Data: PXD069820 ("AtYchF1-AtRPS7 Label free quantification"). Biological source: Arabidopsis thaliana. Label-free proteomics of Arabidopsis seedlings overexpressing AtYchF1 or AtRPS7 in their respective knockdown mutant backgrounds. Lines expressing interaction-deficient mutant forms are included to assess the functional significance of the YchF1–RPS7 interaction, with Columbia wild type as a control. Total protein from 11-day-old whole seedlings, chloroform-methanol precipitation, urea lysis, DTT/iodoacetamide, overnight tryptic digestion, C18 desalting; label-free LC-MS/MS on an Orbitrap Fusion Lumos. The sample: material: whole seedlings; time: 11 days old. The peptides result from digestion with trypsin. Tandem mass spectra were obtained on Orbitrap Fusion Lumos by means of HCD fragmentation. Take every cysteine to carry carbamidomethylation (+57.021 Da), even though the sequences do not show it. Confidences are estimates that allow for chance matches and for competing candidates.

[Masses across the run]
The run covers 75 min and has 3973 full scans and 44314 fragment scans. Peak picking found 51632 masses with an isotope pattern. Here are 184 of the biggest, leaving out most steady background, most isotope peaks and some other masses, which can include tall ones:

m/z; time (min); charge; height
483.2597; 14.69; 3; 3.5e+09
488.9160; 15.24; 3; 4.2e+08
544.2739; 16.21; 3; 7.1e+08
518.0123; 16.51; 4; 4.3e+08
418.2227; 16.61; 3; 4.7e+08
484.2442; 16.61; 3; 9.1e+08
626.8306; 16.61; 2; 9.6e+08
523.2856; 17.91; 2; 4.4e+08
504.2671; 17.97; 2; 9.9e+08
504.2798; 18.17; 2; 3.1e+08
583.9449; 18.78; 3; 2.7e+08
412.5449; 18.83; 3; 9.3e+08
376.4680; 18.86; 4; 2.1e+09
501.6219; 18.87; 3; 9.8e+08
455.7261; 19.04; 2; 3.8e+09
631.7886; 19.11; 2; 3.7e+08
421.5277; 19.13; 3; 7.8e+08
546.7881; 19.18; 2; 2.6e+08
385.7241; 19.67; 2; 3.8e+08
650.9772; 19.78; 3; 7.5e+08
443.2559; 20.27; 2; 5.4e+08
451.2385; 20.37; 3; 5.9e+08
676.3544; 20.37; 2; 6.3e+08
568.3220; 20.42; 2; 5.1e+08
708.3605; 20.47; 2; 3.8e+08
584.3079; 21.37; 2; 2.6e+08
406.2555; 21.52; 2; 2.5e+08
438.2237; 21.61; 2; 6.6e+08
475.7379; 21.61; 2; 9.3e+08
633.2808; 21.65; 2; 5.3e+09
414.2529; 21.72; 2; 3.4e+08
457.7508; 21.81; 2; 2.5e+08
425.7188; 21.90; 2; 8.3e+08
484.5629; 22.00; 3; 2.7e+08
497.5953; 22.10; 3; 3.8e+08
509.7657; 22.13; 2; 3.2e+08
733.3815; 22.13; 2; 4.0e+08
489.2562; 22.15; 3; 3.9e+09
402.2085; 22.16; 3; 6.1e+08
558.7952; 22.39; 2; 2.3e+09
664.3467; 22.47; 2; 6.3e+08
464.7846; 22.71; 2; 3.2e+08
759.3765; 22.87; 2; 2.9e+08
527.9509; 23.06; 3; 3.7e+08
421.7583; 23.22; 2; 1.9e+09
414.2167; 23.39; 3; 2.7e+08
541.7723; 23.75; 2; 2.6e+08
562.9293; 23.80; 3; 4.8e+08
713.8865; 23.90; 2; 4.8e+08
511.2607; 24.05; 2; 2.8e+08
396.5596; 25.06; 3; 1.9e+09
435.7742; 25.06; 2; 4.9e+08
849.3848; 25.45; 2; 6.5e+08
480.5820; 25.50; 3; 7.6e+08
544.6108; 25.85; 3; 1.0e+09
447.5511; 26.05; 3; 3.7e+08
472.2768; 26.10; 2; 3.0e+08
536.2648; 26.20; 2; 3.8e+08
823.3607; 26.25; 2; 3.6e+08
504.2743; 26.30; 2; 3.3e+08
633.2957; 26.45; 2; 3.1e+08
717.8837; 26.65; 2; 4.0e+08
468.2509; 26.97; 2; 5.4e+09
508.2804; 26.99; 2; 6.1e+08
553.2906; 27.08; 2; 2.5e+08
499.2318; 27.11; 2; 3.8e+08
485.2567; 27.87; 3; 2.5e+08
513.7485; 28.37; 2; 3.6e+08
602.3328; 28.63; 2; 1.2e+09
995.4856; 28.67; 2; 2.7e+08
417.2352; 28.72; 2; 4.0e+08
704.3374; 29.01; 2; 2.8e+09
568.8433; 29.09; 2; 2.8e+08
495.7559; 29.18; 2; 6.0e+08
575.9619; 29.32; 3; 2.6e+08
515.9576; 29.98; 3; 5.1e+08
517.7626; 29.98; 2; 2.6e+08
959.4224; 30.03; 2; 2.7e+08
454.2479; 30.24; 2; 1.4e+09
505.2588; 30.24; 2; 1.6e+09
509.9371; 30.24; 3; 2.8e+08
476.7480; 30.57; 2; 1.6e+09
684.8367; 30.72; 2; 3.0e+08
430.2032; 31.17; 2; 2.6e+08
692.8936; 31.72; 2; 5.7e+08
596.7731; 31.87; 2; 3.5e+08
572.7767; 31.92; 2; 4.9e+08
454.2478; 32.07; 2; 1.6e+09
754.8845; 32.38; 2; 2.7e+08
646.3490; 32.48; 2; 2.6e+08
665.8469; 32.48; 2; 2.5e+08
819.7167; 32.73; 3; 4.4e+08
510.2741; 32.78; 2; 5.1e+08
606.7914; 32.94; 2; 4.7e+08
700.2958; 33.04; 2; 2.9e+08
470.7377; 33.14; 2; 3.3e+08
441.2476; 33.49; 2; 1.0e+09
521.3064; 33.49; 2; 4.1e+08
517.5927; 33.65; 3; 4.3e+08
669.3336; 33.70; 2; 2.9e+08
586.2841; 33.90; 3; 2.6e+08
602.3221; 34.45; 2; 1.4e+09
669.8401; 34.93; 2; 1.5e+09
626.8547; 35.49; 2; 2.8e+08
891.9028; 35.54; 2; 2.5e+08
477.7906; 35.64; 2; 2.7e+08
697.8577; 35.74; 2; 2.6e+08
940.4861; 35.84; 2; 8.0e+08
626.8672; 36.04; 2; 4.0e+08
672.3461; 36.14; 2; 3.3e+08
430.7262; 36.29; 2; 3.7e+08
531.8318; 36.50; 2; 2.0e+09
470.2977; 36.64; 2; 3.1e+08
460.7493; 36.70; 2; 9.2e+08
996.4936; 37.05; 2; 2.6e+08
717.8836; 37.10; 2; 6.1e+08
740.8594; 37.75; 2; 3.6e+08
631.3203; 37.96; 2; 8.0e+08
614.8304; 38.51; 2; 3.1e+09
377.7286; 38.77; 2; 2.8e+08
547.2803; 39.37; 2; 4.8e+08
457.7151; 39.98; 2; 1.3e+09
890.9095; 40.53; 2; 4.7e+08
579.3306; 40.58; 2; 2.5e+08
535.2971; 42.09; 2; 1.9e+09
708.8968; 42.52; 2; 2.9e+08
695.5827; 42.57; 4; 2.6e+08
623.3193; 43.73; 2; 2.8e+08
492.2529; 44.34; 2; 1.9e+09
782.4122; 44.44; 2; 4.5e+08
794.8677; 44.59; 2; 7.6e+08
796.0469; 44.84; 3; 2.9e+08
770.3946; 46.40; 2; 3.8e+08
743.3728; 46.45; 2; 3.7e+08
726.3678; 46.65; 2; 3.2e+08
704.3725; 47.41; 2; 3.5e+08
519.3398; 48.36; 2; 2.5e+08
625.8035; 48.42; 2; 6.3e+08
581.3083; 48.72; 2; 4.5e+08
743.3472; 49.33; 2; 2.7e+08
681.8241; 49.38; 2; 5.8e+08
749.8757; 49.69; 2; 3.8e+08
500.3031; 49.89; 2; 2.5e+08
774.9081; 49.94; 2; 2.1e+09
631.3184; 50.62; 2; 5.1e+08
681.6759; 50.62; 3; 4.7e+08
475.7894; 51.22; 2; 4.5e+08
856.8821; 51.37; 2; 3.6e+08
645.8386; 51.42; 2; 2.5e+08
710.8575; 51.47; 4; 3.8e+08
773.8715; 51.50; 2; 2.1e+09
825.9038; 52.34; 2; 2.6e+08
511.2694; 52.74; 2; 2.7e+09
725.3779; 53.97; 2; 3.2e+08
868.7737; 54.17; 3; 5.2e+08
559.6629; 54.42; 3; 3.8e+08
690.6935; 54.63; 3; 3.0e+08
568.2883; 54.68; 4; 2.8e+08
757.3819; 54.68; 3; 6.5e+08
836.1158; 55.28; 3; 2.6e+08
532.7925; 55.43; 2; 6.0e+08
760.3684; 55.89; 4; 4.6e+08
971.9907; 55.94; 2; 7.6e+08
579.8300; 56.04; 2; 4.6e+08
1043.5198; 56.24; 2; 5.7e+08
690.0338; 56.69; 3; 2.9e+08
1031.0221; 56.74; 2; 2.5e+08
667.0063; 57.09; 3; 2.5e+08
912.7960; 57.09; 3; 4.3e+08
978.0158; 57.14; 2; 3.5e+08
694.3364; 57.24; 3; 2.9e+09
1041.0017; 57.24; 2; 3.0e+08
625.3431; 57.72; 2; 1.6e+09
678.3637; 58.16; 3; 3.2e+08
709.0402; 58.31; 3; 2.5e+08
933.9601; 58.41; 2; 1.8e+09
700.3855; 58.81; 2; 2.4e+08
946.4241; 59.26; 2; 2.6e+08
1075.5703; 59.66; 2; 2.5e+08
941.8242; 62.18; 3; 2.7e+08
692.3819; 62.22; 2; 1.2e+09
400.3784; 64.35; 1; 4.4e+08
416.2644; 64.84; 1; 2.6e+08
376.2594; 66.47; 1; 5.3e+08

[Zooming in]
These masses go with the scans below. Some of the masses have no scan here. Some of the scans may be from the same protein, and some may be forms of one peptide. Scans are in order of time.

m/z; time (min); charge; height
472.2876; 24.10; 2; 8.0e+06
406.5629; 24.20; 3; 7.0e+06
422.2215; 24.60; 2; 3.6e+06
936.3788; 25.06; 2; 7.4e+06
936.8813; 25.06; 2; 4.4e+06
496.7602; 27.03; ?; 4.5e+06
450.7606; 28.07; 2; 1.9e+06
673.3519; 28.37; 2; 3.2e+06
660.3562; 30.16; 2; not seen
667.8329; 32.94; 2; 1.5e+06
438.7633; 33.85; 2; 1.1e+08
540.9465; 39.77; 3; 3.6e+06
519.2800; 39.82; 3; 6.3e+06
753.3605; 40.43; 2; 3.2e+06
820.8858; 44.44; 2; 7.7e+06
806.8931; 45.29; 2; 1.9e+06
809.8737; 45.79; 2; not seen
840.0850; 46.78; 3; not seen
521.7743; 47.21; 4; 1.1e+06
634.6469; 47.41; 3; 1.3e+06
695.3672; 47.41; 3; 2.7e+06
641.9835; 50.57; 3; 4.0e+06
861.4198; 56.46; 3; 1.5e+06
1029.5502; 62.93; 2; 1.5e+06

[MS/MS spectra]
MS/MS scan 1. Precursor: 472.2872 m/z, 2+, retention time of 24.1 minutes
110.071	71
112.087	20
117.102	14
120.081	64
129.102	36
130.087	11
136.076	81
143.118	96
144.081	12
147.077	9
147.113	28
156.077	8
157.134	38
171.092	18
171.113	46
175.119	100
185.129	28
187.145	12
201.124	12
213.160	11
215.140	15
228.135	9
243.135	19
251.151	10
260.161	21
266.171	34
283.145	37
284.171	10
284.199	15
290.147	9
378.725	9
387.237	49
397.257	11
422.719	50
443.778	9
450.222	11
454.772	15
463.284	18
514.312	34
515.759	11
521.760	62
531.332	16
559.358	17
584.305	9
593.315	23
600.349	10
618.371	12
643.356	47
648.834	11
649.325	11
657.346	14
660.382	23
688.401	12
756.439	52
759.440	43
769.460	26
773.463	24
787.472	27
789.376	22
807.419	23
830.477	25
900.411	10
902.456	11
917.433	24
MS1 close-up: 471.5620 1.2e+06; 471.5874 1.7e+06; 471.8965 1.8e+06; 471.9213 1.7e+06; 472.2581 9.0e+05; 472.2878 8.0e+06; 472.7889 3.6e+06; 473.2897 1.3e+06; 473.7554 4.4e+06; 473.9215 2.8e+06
ID: IAAETVLAR, probability 70%; IAVIGPFAR, probability 15%
The fragments do not clearly separate these candidates.
From: Probable 3'(2'),5'-bisphosphate nucleotidase 3 (SAL3, Q8GY63), if the peptide is right
Annotation, assuming the first: immonium R-NH3 = 112.09, a2 = 157.13, y1 = 175.12, b2 = 185.13, y5 = 559.36, y6 = 688.40, y7 = 759.44, y8 = 830.48
Probably co-isolated: GILESLRR, charge 2, m/z 472.29; its peaks: b2 = 171.11, b3 = 284.20, y5 = 660.38, b7 = 769.46, y6 = 773.46

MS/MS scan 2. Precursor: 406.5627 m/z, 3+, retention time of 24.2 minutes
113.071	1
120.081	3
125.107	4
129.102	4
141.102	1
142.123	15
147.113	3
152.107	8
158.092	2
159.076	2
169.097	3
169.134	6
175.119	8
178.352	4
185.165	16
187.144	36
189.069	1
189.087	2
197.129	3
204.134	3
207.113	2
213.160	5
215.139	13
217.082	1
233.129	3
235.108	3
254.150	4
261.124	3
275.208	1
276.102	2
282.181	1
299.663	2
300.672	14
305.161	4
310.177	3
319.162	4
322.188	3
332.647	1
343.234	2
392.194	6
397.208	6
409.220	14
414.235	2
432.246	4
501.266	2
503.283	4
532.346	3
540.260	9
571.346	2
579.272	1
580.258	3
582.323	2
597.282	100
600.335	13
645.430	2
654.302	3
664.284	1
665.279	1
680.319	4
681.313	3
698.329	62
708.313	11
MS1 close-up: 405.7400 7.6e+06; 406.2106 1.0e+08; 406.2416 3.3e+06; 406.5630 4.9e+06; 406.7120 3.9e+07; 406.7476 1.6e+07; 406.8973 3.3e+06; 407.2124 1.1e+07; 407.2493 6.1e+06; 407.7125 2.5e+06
ID: SEQDLLSGIKK, probability 90%
From: Glycerol-3-phosphate acyltransferase, chloroplastic (ATS1, Q43307)
Annotation: y1-H2O = 129.10, y1 = 147.11, a2 = 189.09, b2 = 217.08, y2 = 275.21, y5 = 532.35, y6 = 645.43

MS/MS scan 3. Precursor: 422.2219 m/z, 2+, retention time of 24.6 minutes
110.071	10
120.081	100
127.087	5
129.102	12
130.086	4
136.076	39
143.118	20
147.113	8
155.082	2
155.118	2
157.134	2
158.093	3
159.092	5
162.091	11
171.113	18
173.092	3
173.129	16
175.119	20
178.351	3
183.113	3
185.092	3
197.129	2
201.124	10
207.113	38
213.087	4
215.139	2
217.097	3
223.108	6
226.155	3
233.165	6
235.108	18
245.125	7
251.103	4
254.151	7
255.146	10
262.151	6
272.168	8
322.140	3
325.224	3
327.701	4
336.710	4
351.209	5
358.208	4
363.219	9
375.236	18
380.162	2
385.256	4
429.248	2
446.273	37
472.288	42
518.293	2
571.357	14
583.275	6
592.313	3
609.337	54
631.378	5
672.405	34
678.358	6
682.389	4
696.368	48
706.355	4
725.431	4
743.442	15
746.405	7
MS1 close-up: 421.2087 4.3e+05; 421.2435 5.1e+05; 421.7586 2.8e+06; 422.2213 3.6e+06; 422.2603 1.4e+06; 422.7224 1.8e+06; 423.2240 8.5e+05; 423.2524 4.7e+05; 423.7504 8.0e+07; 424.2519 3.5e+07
ID: FSYALSR, probability 99%
From: At5g52960 (MNB8.2, Q9LVV6)
Annotation: immonium F = 120.08, immonium Y = 136.08, y1-NH3 = 158.09, int LS-CO = 173.13, y1 = 175.12, int LS-H2O = 183.11, int LS = 201.12, a2 = 207.11, b2-H2O = 217.10, int SY-CO = 223.11, b2 = 235.11, y2-NH3 = 245.13, int SY = 251.10, y2 = 262.15, int SYA = 322.14, y3-NH3 = 358.21, y3 = 375.24, b3-H2O = 380.16, y4-NH3 = 429.25, y4 = 446.27, y5-NH3 = 592.31, y5 = 609.34, y6-H2O = 678.36, y6 = 696.37

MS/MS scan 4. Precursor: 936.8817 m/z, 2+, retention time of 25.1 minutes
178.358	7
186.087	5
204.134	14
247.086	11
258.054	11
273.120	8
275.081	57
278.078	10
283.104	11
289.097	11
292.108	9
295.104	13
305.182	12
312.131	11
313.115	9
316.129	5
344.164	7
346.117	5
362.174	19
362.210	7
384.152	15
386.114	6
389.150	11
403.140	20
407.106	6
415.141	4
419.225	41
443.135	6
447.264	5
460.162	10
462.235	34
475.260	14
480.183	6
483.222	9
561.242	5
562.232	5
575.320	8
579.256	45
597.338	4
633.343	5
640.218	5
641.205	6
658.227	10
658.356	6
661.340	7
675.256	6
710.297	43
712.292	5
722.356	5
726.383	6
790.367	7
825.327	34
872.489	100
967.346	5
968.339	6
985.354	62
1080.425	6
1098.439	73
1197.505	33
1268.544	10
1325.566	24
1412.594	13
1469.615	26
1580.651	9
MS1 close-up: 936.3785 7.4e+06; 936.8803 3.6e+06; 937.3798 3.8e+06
ID: NCQGSGAVLCDMCGGTGK picked at isotope +1, probability 99%
From: Protein PHOTOSYSTEM I ASSEMBLY 2, chloroplastic (PSA2, O64750)
Annotation: int QG = 186.09, y2 = 204.13, a2 = 247.09, b2-NH3 = 258.05, int QGS = 273.12, b2 = 275.08, int CQ = 289.10, y3 = 305.18, int CQG = 346.12, b3-NH3 = 386.11, int LCD = 389.15, b3 = 403.14, int CDM = 407.11, y5 = 419.23, b4-NH3 = 443.14, b4 = 460.16, y6-H2O = 561.24, y6-NH3 = 562.23, y6 = 579.26, b7-NH3 = 658.23, b7 = 675.26, y7 = 710.30, y8 = 825.33, y9-H2O = 967.35, y9 = 985.35, y10-H2O = 1080.43, y10 = 1098.44, y11 = 1197.51, y12 = 1268.54, y13 = 1325.57, y14 = 1412.59, y15 = 1469.62, y16-NH3 = 1580.65

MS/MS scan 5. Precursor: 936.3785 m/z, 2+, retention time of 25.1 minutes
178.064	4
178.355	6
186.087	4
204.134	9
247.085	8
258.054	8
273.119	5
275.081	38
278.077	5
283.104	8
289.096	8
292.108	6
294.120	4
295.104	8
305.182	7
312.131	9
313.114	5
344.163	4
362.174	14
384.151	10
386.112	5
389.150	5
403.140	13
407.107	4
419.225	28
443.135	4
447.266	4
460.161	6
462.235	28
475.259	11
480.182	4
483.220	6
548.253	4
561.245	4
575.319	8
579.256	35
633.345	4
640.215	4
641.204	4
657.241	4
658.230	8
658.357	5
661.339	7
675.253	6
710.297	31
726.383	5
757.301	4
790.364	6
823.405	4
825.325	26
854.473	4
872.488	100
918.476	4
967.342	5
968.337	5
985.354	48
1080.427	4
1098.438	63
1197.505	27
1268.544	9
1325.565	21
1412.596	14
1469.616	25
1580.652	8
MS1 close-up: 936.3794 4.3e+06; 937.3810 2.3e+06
ID: NCQGSGAVLCDMCGGTGK, probability 99%
From: Protein PHOTOSYSTEM I ASSEMBLY 2, chloroplastic (PSA2, O64750)
Annotation: int QG = 186.09, y2 = 204.13, a2 = 247.09, b2-NH3 = 258.05, int QGS = 273.12, b2 = 275.08, int CQ = 289.10, y3 = 305.18, b3-NH3 = 386.11, int LCD = 389.15, b3 = 403.14, int CDM = 407.11, y5 = 419.23, b4-NH3 = 443.14, b4 = 460.16, y6-H2O = 561.25, y6 = 579.26, b7-H2O = 657.24, b7-NH3 = 658.23, b7 = 675.25, y7 = 710.30, b8-NH3 = 757.30, y8 = 825.33, y9-H2O = 967.34, y9-H2O 13C = 968.34, y9 = 985.35, y10-H2O = 1080.43, y10 = 1098.44, y11 = 1197.51, y12 = 1268.54, y13 = 1325.57, y14 = 1412.60, y15 = 1469.62, y16-NH3 = 1580.65

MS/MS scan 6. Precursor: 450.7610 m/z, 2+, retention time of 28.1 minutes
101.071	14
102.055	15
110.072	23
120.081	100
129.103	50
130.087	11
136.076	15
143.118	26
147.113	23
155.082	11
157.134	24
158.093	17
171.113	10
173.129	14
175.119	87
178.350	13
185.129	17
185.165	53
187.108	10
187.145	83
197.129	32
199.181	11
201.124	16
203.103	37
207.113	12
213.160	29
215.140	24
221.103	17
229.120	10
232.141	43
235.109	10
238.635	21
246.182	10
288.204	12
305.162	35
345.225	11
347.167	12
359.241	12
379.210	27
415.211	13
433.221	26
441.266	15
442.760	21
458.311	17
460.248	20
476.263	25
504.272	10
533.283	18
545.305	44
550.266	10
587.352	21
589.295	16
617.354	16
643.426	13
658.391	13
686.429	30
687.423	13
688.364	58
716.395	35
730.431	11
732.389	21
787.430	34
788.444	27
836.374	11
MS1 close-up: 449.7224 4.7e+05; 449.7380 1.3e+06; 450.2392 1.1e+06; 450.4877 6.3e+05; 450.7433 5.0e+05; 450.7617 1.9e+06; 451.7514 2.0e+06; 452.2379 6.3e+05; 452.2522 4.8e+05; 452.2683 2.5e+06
ID: LAEELGLR, probability 99%
From: GDSL esterase/lipase At5g62930 (At5g62930, Q9FM04) (or a close relative)
Annotation: immonium E = 102.06, a2 = 157.13, y1-NH3 = 158.09, y1 = 175.12, b2 = 185.13, y2 = 288.20, y3 = 345.23, y4 = 458.31, y5 = 587.35, y6 = 716.40, y7 = 787.43

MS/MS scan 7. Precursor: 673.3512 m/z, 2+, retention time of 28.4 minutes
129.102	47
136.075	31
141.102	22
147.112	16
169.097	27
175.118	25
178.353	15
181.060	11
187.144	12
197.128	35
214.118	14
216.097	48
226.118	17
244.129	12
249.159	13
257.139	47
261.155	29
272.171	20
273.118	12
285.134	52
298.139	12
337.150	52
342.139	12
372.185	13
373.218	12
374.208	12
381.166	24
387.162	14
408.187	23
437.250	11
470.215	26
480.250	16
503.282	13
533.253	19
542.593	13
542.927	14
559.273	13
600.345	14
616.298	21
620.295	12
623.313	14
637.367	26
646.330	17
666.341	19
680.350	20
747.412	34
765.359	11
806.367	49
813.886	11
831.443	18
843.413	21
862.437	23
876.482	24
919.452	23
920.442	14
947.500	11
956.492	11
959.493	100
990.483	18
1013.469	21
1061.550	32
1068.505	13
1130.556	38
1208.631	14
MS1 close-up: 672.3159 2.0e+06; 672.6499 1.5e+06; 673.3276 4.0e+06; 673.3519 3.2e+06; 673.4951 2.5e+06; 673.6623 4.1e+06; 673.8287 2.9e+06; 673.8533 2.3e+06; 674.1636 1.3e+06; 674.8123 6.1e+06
ID: HFNAPIYLENK, probability 99%
From: Putative H/ACA ribonucleoprotein complex subunit 1-like protein 1 (At3g03920, Q8VZT0)
Annotation: y1-H2O = 129.10, immonium Y = 136.08, y1 = 147.11, y2-NH3 = 244.13, a2 = 257.14, y2 = 261.16, b2 = 285.13, y3-H2O = 372.19, int PIY = 374.21, b3-H2O = 381.17, b4 = 470.22, y4 = 503.28, y5 = 666.34, b6 = 680.35, b7 = 843.41, y7 = 876.48, b8 = 956.49, y9 = 1061.55, b9-NH3 = 1068.51, y10 = 1208.63

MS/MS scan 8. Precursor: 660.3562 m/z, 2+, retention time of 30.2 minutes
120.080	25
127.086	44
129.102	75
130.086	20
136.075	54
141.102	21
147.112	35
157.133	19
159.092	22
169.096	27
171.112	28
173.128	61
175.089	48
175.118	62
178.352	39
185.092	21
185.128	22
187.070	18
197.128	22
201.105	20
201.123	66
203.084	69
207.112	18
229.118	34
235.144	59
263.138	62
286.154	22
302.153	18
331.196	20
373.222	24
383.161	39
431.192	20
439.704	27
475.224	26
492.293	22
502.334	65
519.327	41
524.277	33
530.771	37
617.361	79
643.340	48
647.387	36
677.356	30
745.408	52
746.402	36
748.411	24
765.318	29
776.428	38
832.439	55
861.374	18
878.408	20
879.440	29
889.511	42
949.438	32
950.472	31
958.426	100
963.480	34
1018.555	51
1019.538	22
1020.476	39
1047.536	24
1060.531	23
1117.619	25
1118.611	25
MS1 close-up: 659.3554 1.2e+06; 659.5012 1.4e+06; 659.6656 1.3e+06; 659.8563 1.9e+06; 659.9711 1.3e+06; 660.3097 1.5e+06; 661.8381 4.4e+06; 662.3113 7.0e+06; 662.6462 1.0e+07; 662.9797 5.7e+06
ID: AMVELEGAPFKK, probability 99%
From: Pyrophosphate--fructose 6-phosphate 1-phosphotransferase subunit beta 1 (PFP-BETA1, Q8W4M5) (or a close relative)
Annotation: immonium F = 120.08, y1-H2O = 129.10, y1-NH3 = 130.09, y1 = 147.11, a2 = 175.09, b2 = 203.08, b3 = 302.15, int PFK = 373.22, b4 = 431.19, y4 = 519.33, y6 = 647.39, y7 = 776.43, y8 = 889.51, y9 = 1018.56, y10 = 1117.62

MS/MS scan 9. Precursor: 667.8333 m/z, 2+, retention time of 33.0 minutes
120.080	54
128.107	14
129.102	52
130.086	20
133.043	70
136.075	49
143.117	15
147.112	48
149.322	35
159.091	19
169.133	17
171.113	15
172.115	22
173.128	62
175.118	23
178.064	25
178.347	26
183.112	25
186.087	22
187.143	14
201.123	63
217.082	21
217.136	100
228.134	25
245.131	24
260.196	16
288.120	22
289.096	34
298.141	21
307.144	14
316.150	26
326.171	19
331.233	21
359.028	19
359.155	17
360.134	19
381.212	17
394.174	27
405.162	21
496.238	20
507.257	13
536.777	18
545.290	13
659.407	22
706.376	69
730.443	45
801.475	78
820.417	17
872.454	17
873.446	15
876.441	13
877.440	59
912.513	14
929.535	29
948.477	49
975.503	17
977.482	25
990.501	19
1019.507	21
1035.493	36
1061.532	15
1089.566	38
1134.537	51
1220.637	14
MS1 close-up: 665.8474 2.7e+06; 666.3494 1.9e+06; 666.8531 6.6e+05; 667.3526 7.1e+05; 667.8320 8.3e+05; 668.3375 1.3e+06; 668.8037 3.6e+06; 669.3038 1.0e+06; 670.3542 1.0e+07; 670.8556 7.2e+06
ID: VTDAAGNPLDFSK, probability 99%
From: Probable 3'(2'),5'-bisphosphate nucleotidase 3 (SAL3, Q8GY63)
Annotation: immonium F = 120.08, y1-H2O = 129.10, y1-NH3 = 130.09, y1 = 147.11, a2 = 173.13, b2-H2O = 183.11, b2 = 201.12, int TDA = 288.12, b3-H2O = 298.14, b3 = 316.15, int PLD = 326.17, int TDAA = 359.16, y3 = 381.21, y4 = 496.24, y6 = 706.38, y7 = 820.42, y8 = 877.44, y9 = 948.48, y10 = 1019.51, y11 = 1134.54

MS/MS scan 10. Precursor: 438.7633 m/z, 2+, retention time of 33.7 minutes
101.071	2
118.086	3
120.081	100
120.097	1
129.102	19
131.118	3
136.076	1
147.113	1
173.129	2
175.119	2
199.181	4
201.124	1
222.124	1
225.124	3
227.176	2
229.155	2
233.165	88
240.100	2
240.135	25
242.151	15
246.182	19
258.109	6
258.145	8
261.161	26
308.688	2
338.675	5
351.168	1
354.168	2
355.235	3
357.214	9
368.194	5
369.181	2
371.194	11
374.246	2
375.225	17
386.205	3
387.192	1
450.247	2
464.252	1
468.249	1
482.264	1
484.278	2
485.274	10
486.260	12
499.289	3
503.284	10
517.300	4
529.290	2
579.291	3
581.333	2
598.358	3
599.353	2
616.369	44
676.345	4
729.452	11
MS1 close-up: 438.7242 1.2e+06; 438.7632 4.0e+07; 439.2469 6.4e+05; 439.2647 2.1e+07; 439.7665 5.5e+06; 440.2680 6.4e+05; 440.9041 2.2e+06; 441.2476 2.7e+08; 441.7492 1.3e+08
ID: FLLQEKV, probability 90%
Annotation: immonium Q = 101.07, y1 = 118.09, immonium F = 120.08, int LL-CO = 199.18, int LL = 227.18, y2-NH3 = 229.16, a2 = 233.17, int QE-H2O = 240.10, int EK-H2O = 240.14, int LQ = 242.15, y2 = 246.18, int QE = 258.11, int EK = 258.15, b2 = 261.16, y5(2+) = 308.69, int LLQ = 355.24, y3-H2O = 357.21, int QEK-H2O = 368.19, int LQE = 371.19, b3 = 374.25, y3 = 375.23, int QEK = 386.21, int LLQE = 484.28, b4-NH3 = 485.27, y4-NH3 = 486.26, int LQEK = 499.29, y4 = 503.28, y5-H2O = 598.36, y5 = 616.37, y6 = 729.45

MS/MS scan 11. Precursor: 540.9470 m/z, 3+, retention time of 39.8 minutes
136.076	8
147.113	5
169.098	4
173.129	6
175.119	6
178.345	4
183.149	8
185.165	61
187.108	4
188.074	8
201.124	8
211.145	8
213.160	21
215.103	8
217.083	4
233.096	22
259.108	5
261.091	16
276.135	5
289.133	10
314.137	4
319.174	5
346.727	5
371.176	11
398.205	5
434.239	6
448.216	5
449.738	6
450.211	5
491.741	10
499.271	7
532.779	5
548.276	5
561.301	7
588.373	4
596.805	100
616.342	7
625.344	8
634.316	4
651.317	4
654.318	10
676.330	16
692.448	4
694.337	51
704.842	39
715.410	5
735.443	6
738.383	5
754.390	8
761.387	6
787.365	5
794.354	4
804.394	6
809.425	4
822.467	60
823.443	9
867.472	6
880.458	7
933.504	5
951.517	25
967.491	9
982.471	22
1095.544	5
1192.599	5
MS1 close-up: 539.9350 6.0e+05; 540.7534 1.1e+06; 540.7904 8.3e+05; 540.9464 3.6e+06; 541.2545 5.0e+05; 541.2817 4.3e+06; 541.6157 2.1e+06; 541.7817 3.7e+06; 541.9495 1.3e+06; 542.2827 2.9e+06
ID: VITDPLCKPFSMGR, probability 99%
From: Glycerol-3-phosphate acyltransferase, chloroplastic (ATS1, Q43307)
Annotation: y1 = 175.12, int PL-CO = 183.15, a2 = 185.17, int PL = 211.15, b2 = 213.16, int TD = 217.08, int CK = 289.13, int TDP = 314.14, int PLC = 371.18, y4 = 450.21, y8(2+) = 491.74, int PLCK = 499.27, y9(2+) = 548.28, y10(2+) = 596.81, y11(2+) = 654.32, y6-H2O = 676.33, y6 = 694.34, y12(2+) = 704.84, y13(2+) = 761.39, y8 = 982.47, y9 = 1095.54, y10 = 1192.60

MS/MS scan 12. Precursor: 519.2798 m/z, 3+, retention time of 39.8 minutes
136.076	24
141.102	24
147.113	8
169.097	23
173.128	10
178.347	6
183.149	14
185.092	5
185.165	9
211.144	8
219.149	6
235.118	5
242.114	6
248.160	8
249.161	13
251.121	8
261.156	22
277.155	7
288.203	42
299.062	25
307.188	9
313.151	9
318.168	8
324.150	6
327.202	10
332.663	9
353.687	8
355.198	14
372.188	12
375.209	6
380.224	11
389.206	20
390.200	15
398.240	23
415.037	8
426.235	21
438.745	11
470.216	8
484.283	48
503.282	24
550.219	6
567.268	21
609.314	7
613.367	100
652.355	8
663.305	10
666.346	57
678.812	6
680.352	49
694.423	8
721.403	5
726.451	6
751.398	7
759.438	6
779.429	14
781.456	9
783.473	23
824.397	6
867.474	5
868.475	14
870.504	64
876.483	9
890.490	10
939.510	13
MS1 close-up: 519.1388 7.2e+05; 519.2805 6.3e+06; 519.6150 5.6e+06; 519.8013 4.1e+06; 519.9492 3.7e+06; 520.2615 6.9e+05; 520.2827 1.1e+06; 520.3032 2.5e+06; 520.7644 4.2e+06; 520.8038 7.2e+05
Against scan 7, the neutral mass is about 210.13 Da heavier. The peaks in common include scan 7's y1, y2, y4, y5 and y7. Shifted by that mass: scan 7's b4 to 680.35 (b6 here), b6 to 890.49 (b8 here).
ID: IPHFNAPIYLENK, probability 99%
From: Putative H/ACA ribonucleoprotein complex subunit 1-like protein 1 (At3g03920, Q8VZT0)
Annotation: immonium Y = 136.08, y1 = 147.11, a2 = 183.15, b2 = 211.14, y2 = 261.16, y3-H2O = 372.19, b7(2+) = 389.21, y3 = 390.20, y7(2+) = 438.75, int HFNA = 470.22, y4 = 503.28, int PHFNA = 567.27, b5 = 609.31, a6 = 652.36, y5 = 666.35, b6 = 680.35, y6 = 779.43, y7 = 876.48, b8 = 890.49
Probably co-isolated: APSGLPIDLR, charge 2, m/z 519.80; its peaks: b2 = 169.10, y2 = 288.20, b4 = 313.15, b5 = 426.24, y5 = 613.37, y6 = 726.45, b8 = 751.40, y7 = 783.47, y8 = 870.50

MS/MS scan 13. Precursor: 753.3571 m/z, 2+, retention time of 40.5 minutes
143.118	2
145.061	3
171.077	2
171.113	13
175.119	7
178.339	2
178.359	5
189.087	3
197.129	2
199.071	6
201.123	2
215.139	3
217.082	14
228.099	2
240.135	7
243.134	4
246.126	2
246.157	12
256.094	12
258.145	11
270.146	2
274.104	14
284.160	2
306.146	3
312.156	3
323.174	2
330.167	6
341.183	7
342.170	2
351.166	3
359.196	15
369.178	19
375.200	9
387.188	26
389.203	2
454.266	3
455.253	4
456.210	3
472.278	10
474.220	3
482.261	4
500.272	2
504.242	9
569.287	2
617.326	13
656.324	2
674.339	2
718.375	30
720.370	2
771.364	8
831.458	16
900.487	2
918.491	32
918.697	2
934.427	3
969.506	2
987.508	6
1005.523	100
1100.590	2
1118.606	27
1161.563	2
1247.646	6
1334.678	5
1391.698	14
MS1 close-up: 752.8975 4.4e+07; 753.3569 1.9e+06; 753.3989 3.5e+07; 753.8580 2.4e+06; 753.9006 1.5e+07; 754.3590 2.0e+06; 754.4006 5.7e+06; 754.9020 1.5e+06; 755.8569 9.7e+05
ID: not identified
Part of the spectrum fits: IGSEISSLTLEEAR, charge 2, m/z 752.90; its peaks: b2 = 171.11, y1 = 175.12, y2 = 246.16, b3 = 258.15, y3 = 375.20, b4 = 387.19, b5 = 500.27, y4 = 504.24, y5 = 617.33, b7 = 674.34, y6 = 718.38, y7 = 831.46, y8 = 918.49, y9 = 1005.52, y10 = 1118.61, y11 = 1247.65, y12 = 1334.68, y13 = 1391.70

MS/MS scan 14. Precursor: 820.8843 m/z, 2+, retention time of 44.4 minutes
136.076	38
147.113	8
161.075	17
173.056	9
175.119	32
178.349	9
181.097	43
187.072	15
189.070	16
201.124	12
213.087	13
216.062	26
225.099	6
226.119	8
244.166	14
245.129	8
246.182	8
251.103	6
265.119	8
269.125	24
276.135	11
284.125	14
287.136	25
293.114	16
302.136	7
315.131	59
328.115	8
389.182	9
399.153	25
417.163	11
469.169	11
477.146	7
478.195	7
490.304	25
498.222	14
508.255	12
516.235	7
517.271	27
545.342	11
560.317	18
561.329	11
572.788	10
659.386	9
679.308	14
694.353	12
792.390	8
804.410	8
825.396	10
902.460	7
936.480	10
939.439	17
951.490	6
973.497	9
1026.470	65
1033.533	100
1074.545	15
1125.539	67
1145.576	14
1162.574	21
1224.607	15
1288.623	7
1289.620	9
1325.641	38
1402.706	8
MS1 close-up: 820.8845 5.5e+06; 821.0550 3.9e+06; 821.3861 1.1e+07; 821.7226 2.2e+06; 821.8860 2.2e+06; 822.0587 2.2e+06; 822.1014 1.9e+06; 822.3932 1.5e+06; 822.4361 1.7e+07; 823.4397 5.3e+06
ID: ADETVVSNMSVAFDR, probability 99%
From: Glycerol-3-phosphate acyltransferase, chloroplastic (ATS1, Q43307)
Annotation: y1 = 175.12, b2 = 187.07, b4-H2O = 399.15, b4 = 417.16, b5-H2O = 498.22, y4 = 508.26, b5 = 516.24, y6 = 694.35, y7 = 825.40, y8 = 939.44, y9 = 1026.47, y10 = 1125.54, y11 = 1224.61
Probably co-isolated: DYSMATADVVDAEVR, charge 2, m/z 821.38; its peaks: y8 = 902.46, y9 = 973.50, y10 = 1074.55, y11 = 1145.58

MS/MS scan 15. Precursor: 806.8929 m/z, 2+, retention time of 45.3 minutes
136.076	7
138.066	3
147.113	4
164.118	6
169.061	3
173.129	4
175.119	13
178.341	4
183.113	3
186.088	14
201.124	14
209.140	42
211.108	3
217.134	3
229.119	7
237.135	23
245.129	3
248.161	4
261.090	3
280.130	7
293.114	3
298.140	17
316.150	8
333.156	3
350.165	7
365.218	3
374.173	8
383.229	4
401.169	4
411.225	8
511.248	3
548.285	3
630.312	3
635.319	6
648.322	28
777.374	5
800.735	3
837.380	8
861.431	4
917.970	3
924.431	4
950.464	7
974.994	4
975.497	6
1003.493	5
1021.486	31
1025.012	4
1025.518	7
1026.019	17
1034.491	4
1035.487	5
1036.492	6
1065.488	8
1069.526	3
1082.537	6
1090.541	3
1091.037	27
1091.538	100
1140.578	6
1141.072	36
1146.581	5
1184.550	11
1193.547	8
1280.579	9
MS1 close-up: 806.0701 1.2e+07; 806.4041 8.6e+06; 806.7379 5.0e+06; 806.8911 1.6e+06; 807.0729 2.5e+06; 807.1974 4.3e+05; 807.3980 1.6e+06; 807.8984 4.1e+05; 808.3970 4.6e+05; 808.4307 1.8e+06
ID: NVTDYMVDVICKR, probability 60%
From: Pyrophosphate--fructose 6-phosphate 1-phosphotransferase subunit beta 1 (PFP-BETA1, Q8W4M5), if the peptide is right
Annotation: immonium Y = 136.08, y1 = 175.12, b3-NH3 = 298.14, y8-NH3 = 1003.49
Probably co-isolated: ANFSGADLSDTLMDR, charge 2, m/z 806.87; its peaks: b2 = 186.09, b3 = 333.16, y5 = 635.32, y7 = 837.38, y8 = 950.46, y9 = 1065.49, y11 = 1193.55, y12 = 1280.58

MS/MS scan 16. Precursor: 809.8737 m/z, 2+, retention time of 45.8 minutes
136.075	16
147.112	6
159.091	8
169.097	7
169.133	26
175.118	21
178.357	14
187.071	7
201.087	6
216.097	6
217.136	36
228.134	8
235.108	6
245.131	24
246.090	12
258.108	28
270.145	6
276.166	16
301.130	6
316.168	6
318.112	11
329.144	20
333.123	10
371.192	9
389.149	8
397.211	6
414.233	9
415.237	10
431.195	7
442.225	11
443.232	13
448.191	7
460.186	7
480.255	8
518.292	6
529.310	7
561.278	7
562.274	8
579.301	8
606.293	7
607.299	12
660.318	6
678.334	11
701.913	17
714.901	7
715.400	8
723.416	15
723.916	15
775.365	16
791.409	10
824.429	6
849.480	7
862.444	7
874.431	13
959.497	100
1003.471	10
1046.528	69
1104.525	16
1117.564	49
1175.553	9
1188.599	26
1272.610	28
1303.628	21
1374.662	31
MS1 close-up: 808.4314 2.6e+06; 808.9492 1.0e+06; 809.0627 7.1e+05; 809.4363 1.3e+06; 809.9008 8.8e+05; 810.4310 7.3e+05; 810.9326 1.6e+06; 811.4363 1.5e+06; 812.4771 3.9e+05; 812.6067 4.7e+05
ID: MNTPATEVGNWGWR, probability 99%
From: 4-alpha-glucanotransferase DPE1, chloroplastic/amyloplastic (DPE1, Q9LV91)
Annotation: immonium W = 159.09, y1 = 175.12, b2 = 246.09, y6 = 775.37, y7 = 874.43, y8 = 1003.47, y9 = 1104.53, y10 = 1175.55, y11 = 1272.61
Probably co-isolated: LMADAASPACILETR, charge 2, m/z 809.90; its peaks: b2 = 245.13, y2 = 276.17, b3 = 316.17, b4 = 431.20, y4 = 518.29, y6 = 791.41, y7 = 862.44, y8 = 959.50, y9 = 1046.53, y10 = 1117.56, y11 = 1188.60, y12 = 1303.63, y13 = 1374.66

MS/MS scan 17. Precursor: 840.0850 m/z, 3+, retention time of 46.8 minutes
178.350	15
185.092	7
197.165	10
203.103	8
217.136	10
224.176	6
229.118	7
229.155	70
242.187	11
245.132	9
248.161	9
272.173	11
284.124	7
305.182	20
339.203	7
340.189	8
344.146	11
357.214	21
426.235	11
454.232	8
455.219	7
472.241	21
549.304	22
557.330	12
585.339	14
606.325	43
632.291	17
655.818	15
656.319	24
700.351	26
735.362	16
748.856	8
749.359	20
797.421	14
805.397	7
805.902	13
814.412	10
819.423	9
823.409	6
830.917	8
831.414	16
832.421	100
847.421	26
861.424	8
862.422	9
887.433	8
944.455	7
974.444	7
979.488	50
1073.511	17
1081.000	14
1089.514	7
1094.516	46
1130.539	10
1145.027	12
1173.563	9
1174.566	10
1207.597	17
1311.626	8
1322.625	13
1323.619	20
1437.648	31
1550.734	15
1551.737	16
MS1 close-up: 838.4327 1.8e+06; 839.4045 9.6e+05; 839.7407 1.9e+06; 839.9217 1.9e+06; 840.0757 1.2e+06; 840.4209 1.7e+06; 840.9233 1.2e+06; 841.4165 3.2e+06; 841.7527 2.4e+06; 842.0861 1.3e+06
ID: unidentified
Part of the spectrum fits: KLDDIDFPEGPFGTK, charge 2, m/z 839.92; its peaks: b2 = 242.19, y2 = 248.16, y3 = 305.18, b3 = 357.21, b4 = 472.24, y5 = 549.30, y6 = 606.33, b6 = 700.35, y7 = 735.36, y8 = 832.42, b7 = 847.42, y9 = 979.49, b9 = 1073.51, y10 = 1094.52, b10 = 1130.54, y11 = 1207.60, y12 = 1322.63, y13 = 1437.65, y14 = 1550.73

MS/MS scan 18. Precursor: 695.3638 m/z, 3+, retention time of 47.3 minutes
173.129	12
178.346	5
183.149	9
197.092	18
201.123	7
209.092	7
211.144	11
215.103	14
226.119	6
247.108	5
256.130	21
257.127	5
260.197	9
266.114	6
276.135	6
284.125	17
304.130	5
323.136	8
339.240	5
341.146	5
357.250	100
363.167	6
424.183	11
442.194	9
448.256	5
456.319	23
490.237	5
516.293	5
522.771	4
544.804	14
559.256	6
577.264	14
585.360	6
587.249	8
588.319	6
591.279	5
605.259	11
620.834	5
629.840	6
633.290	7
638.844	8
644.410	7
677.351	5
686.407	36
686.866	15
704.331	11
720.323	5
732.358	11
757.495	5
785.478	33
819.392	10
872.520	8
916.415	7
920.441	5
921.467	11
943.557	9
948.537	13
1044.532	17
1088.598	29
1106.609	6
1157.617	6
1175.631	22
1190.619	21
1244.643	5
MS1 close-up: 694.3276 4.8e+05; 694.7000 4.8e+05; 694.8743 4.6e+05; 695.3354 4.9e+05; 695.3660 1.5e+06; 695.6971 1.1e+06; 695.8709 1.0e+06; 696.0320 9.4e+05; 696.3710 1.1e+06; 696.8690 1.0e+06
ID: NKPLYSHSLPCIEAWLR, probability 90%
From: At5g52960 (MNB8.2, Q9LVV6)
Annotation: b2-NH3 = 226.12, y8(2+) = 522.77, y15(2+) = 921.47, y8 = 1044.53, y9 = 1157.62, y10 = 1244.64

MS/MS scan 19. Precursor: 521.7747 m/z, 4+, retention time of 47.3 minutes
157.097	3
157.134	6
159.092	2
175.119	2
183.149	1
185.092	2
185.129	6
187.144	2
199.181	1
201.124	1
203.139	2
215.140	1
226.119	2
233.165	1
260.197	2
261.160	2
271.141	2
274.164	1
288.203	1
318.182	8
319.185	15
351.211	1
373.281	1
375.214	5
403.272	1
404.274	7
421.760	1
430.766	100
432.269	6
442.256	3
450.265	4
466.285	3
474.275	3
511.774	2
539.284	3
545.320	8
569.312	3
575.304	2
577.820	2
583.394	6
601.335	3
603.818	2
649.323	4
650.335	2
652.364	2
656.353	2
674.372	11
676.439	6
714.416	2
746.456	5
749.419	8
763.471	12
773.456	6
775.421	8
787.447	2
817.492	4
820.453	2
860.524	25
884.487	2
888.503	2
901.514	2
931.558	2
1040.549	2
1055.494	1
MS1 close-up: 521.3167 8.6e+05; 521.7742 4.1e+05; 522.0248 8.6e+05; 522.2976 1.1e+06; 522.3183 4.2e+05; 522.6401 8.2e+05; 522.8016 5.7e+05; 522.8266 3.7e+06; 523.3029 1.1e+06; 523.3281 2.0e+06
ID: NKPLYSHSLPCIEAWLR, probability 90%
From: At5g52960 (MNB8.2, Q9LVV6)
Annotation: immonium W = 159.09, y1 = 175.12, b2-NH3 = 226.12, y2 = 288.20, b9-H2O(2+) = 511.77, y4 = 545.32, b10(2+) = 569.31, b11(2+) = 649.32, y5-H2O = 656.35, y6 = 787.45, b9 = 1040.55

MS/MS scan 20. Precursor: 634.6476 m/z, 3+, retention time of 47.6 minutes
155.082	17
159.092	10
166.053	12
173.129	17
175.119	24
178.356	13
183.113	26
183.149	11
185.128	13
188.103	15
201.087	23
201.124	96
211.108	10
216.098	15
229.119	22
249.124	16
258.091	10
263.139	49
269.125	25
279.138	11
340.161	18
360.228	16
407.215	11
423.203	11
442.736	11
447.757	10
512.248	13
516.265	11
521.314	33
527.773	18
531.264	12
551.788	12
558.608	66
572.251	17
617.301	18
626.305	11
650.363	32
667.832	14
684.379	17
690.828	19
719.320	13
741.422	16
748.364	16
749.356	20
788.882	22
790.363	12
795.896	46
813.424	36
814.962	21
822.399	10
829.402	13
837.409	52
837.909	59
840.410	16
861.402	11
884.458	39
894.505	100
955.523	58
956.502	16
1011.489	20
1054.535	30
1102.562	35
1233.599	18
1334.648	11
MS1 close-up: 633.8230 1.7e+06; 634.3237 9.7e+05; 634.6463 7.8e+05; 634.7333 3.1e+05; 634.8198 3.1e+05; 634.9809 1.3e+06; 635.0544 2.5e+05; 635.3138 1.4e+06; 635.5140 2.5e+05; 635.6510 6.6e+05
ID: EVPGNATMFAAYEAFKR, probability 99%
From: Mitochondrial carnitine/acylcarnitine carrier-like protein (BOU, Q93XM7)
Annotation: y1 = 175.12, a2 = 201.12, b2-H2O = 211.11, b2 = 229.12, int PGN = 269.13, int PGNA = 340.16, y6(2+) = 407.22, y7(2+) = 442.74, y4 = 521.31, y9(2+) = 551.79, y15(3+) = 558.61, int PGNATM = 572.25, y10(2+) = 617.30, y5 = 650.36, y11(2+) = 667.83, y14(2+) = 788.88, y6 = 813.42, y15(2+) = 837.41, y15(2+) 13C = 837.91, y7 = 884.46, y9 = 1102.56, y10 = 1233.60, y11 = 1334.65

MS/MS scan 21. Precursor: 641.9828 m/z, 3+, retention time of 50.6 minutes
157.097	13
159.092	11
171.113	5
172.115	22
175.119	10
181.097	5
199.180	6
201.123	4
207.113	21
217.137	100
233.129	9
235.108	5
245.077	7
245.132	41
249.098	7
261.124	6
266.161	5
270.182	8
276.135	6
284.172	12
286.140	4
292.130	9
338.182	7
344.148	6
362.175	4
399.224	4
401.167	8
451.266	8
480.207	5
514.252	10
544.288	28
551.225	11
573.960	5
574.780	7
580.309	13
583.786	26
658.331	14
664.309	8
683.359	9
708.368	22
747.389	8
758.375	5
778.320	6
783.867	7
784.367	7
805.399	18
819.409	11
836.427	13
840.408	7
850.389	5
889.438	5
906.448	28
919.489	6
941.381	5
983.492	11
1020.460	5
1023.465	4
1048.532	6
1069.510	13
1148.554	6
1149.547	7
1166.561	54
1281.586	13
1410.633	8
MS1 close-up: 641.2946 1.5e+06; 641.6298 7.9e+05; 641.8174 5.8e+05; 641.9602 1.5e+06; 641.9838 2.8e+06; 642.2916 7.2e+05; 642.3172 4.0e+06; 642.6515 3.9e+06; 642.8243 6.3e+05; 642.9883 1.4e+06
ID: MLLGVEDPYTFNPYHK, probability 99%
From: Glycerol-3-phosphate acyltransferase, chloroplastic (ATS1, Q43307)
Annotation: int GV = 157.10, int LG = 171.11, a2 = 217.14, int PY-CO = 233.13, int ED = 245.08, b2 = 245.13, int PY = 261.12, y2-H2O = 266.16, int LGV = 270.18, y2 = 284.17, int GVE = 286.14, int VED = 344.15, int LGVE = 399.22, int GVED = 401.17, y4 = 544.29, y9-H2O(2+) = 574.78, y9(2+) = 583.79, y5 = 658.33, b7 = 758.38, y13(2+) = 783.87, y13(2+) 13C = 784.37, y6 = 805.40, y14(2+) = 840.41, y7 = 906.45, y8 = 1069.51, y9-H2O = 1148.55, y9-NH3 = 1149.55, y9 = 1166.56, y10 = 1281.59, y11 = 1410.63

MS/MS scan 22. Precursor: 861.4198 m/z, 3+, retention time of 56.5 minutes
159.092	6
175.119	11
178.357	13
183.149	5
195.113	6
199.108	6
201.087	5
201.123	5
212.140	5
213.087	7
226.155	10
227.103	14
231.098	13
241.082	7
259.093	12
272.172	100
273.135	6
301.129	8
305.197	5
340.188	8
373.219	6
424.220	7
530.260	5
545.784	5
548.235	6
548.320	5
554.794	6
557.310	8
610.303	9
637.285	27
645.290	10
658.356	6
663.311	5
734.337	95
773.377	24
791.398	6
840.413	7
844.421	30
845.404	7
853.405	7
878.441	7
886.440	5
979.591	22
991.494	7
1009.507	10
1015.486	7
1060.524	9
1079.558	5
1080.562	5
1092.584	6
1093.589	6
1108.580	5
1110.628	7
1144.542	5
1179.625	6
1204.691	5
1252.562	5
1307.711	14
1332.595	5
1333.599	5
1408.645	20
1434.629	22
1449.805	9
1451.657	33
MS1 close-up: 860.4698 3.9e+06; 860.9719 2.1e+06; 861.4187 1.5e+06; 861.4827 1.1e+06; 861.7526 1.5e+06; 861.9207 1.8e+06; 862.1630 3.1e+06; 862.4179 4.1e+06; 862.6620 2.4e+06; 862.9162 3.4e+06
ID: EAEAGRLPANVAAGMEELYWNYK, probability 99%
From: Glycerol-3-phosphate acyltransferase, chloroplastic (ATS1, Q43307)
Annotation: immonium W = 159.09, b2 = 201.09, y3 = 424.22, b11-H2O(2+) = 545.78, b11(2+) = 554.79, y4 = 610.30, y5 = 773.38, b9-NH3 = 878.44, y6 = 886.44, b10-H2O = 991.49, b10 = 1009.51, y7 = 1015.49, b11 = 1108.58, y8 = 1144.54, b12 = 1179.63, y10 = 1332.60, y10 13C = 1333.60

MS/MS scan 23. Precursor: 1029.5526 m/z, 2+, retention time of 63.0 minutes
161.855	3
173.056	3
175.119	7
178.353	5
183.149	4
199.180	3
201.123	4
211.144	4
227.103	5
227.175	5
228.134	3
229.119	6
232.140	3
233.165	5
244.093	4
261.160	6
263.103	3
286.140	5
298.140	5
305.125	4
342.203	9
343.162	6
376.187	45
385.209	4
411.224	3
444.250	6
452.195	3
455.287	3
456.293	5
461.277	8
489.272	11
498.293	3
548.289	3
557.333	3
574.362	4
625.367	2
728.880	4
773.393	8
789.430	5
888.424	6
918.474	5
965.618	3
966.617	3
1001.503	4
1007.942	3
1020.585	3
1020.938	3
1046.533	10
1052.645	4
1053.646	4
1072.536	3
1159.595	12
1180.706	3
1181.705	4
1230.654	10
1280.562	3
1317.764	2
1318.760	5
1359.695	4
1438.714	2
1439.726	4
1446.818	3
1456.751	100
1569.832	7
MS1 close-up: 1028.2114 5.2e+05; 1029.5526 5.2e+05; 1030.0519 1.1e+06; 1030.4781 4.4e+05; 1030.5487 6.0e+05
ID: LFDLLPEAIQEQLMLER, probability 99%
From: Pyrophosphate--fructose 6-phosphate 1-phosphotransferase subunit beta 1 (PFP-BETA1, Q8W4M5)
Annotation: y1 = 175.12, int LP-CO = 183.15, int LL-CO = 199.18, int DL-CO = 201.12, int LP = 211.14, int PE = 227.10, int LL = 227.18, int DL = 229.12, a2 = 233.17, b2 = 261.16, int FD = 263.10, int PEA = 298.14, int DLL = 342.20, b3 = 376.19, int LPEA = 411.22, a4 = 461.28, b4 = 489.27, y4 = 548.29, y12(2+) = 728.88, y6 = 789.43, y7 = 918.47, y8 = 1046.53, y10 = 1230.65, y11 = 1359.70, y12-NH3 = 1439.73, y12 = 1456.75, y13 = 1569.83

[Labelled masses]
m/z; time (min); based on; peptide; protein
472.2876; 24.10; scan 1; IAAETVLAR (uncertain); SAL3, if the peptide is right
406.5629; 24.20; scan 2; SEQDLLSGIKK; ATS1
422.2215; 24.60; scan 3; FSYALSR; MNB8.2
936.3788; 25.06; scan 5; NCQGSGAVLCDMCGGTGK; PSA2
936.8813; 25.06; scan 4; NCQGSGAVLCDMCGGTGK picked at isotope +1; PSA2
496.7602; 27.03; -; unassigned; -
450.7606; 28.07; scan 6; LAEELGLR; At5g62930 (or a close relative)
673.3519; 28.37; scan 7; HFNAPIYLENK; At3g03920
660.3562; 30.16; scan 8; AMVELEGAPFKK; PFP-BETA1 (or a close relative)
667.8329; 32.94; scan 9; VTDAAGNPLDFSK; SAL3
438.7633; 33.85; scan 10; FLLQEKV; -
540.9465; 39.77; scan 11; VITDPLCKPFSMGR; ATS1
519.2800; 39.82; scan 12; IPHFNAPIYLENK; At3g03920
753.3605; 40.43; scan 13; unassigned; -
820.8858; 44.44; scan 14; ADETVVSNMSVAFDR; ATS1
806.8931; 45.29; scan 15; NVTDYMVDVICKR (uncertain); PFP-BETA1, if the peptide is right
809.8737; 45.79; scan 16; MNTPATEVGNWGWR; DPE1
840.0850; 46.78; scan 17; unassigned; -
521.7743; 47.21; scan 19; NKPLYSHSLPCIEAWLR; MNB8.2
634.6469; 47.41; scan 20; EVPGNATMFAAYEAFKR; BOU
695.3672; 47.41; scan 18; NKPLYSHSLPCIEAWLR; MNB8.2
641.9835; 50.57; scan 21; MLLGVEDPYTFNPYHK; ATS1
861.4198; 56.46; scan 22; EAEAGRLPANVAAGMEELYWNYK; ATS1
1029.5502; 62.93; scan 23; LFDLLPEAIQEQLMLER; PFP-BETA1

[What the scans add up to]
- Scans 2, 11, 14, 21 and 22: 5 peptides of Glycerol-3-phosphate acyltransferase, chloroplastic (ATS1, Q43307). These scans cover residues 103-136, 147-177 and 261-274 of its 459 residues.
- Scans 3, 18 and 19: 2 peptides of At5g52960 (MNB8.2, Q9LVV6). These scans cover residues 85-101 and 153-159 of its 170 residues.
- Scans 7 and 12: 2 peptides of Putative H/ACA ribonucleoprotein complex subunit 1-like protein 1 (At3g03920, Q8VZT0). These scans cover residues 81-93 of its 202 residues.
- Scans 8 and 23: 2 peptides of Pyrophosphate--fructose 6-phosphate 1-phosphotransferase subunit beta 1 (PFP-BETA1, Q8W4M5). These scans cover residues 377-393 and 514-525 of its 566 residues. 1 of the peptides could also come from a close relative. Scan 15 may belong here too.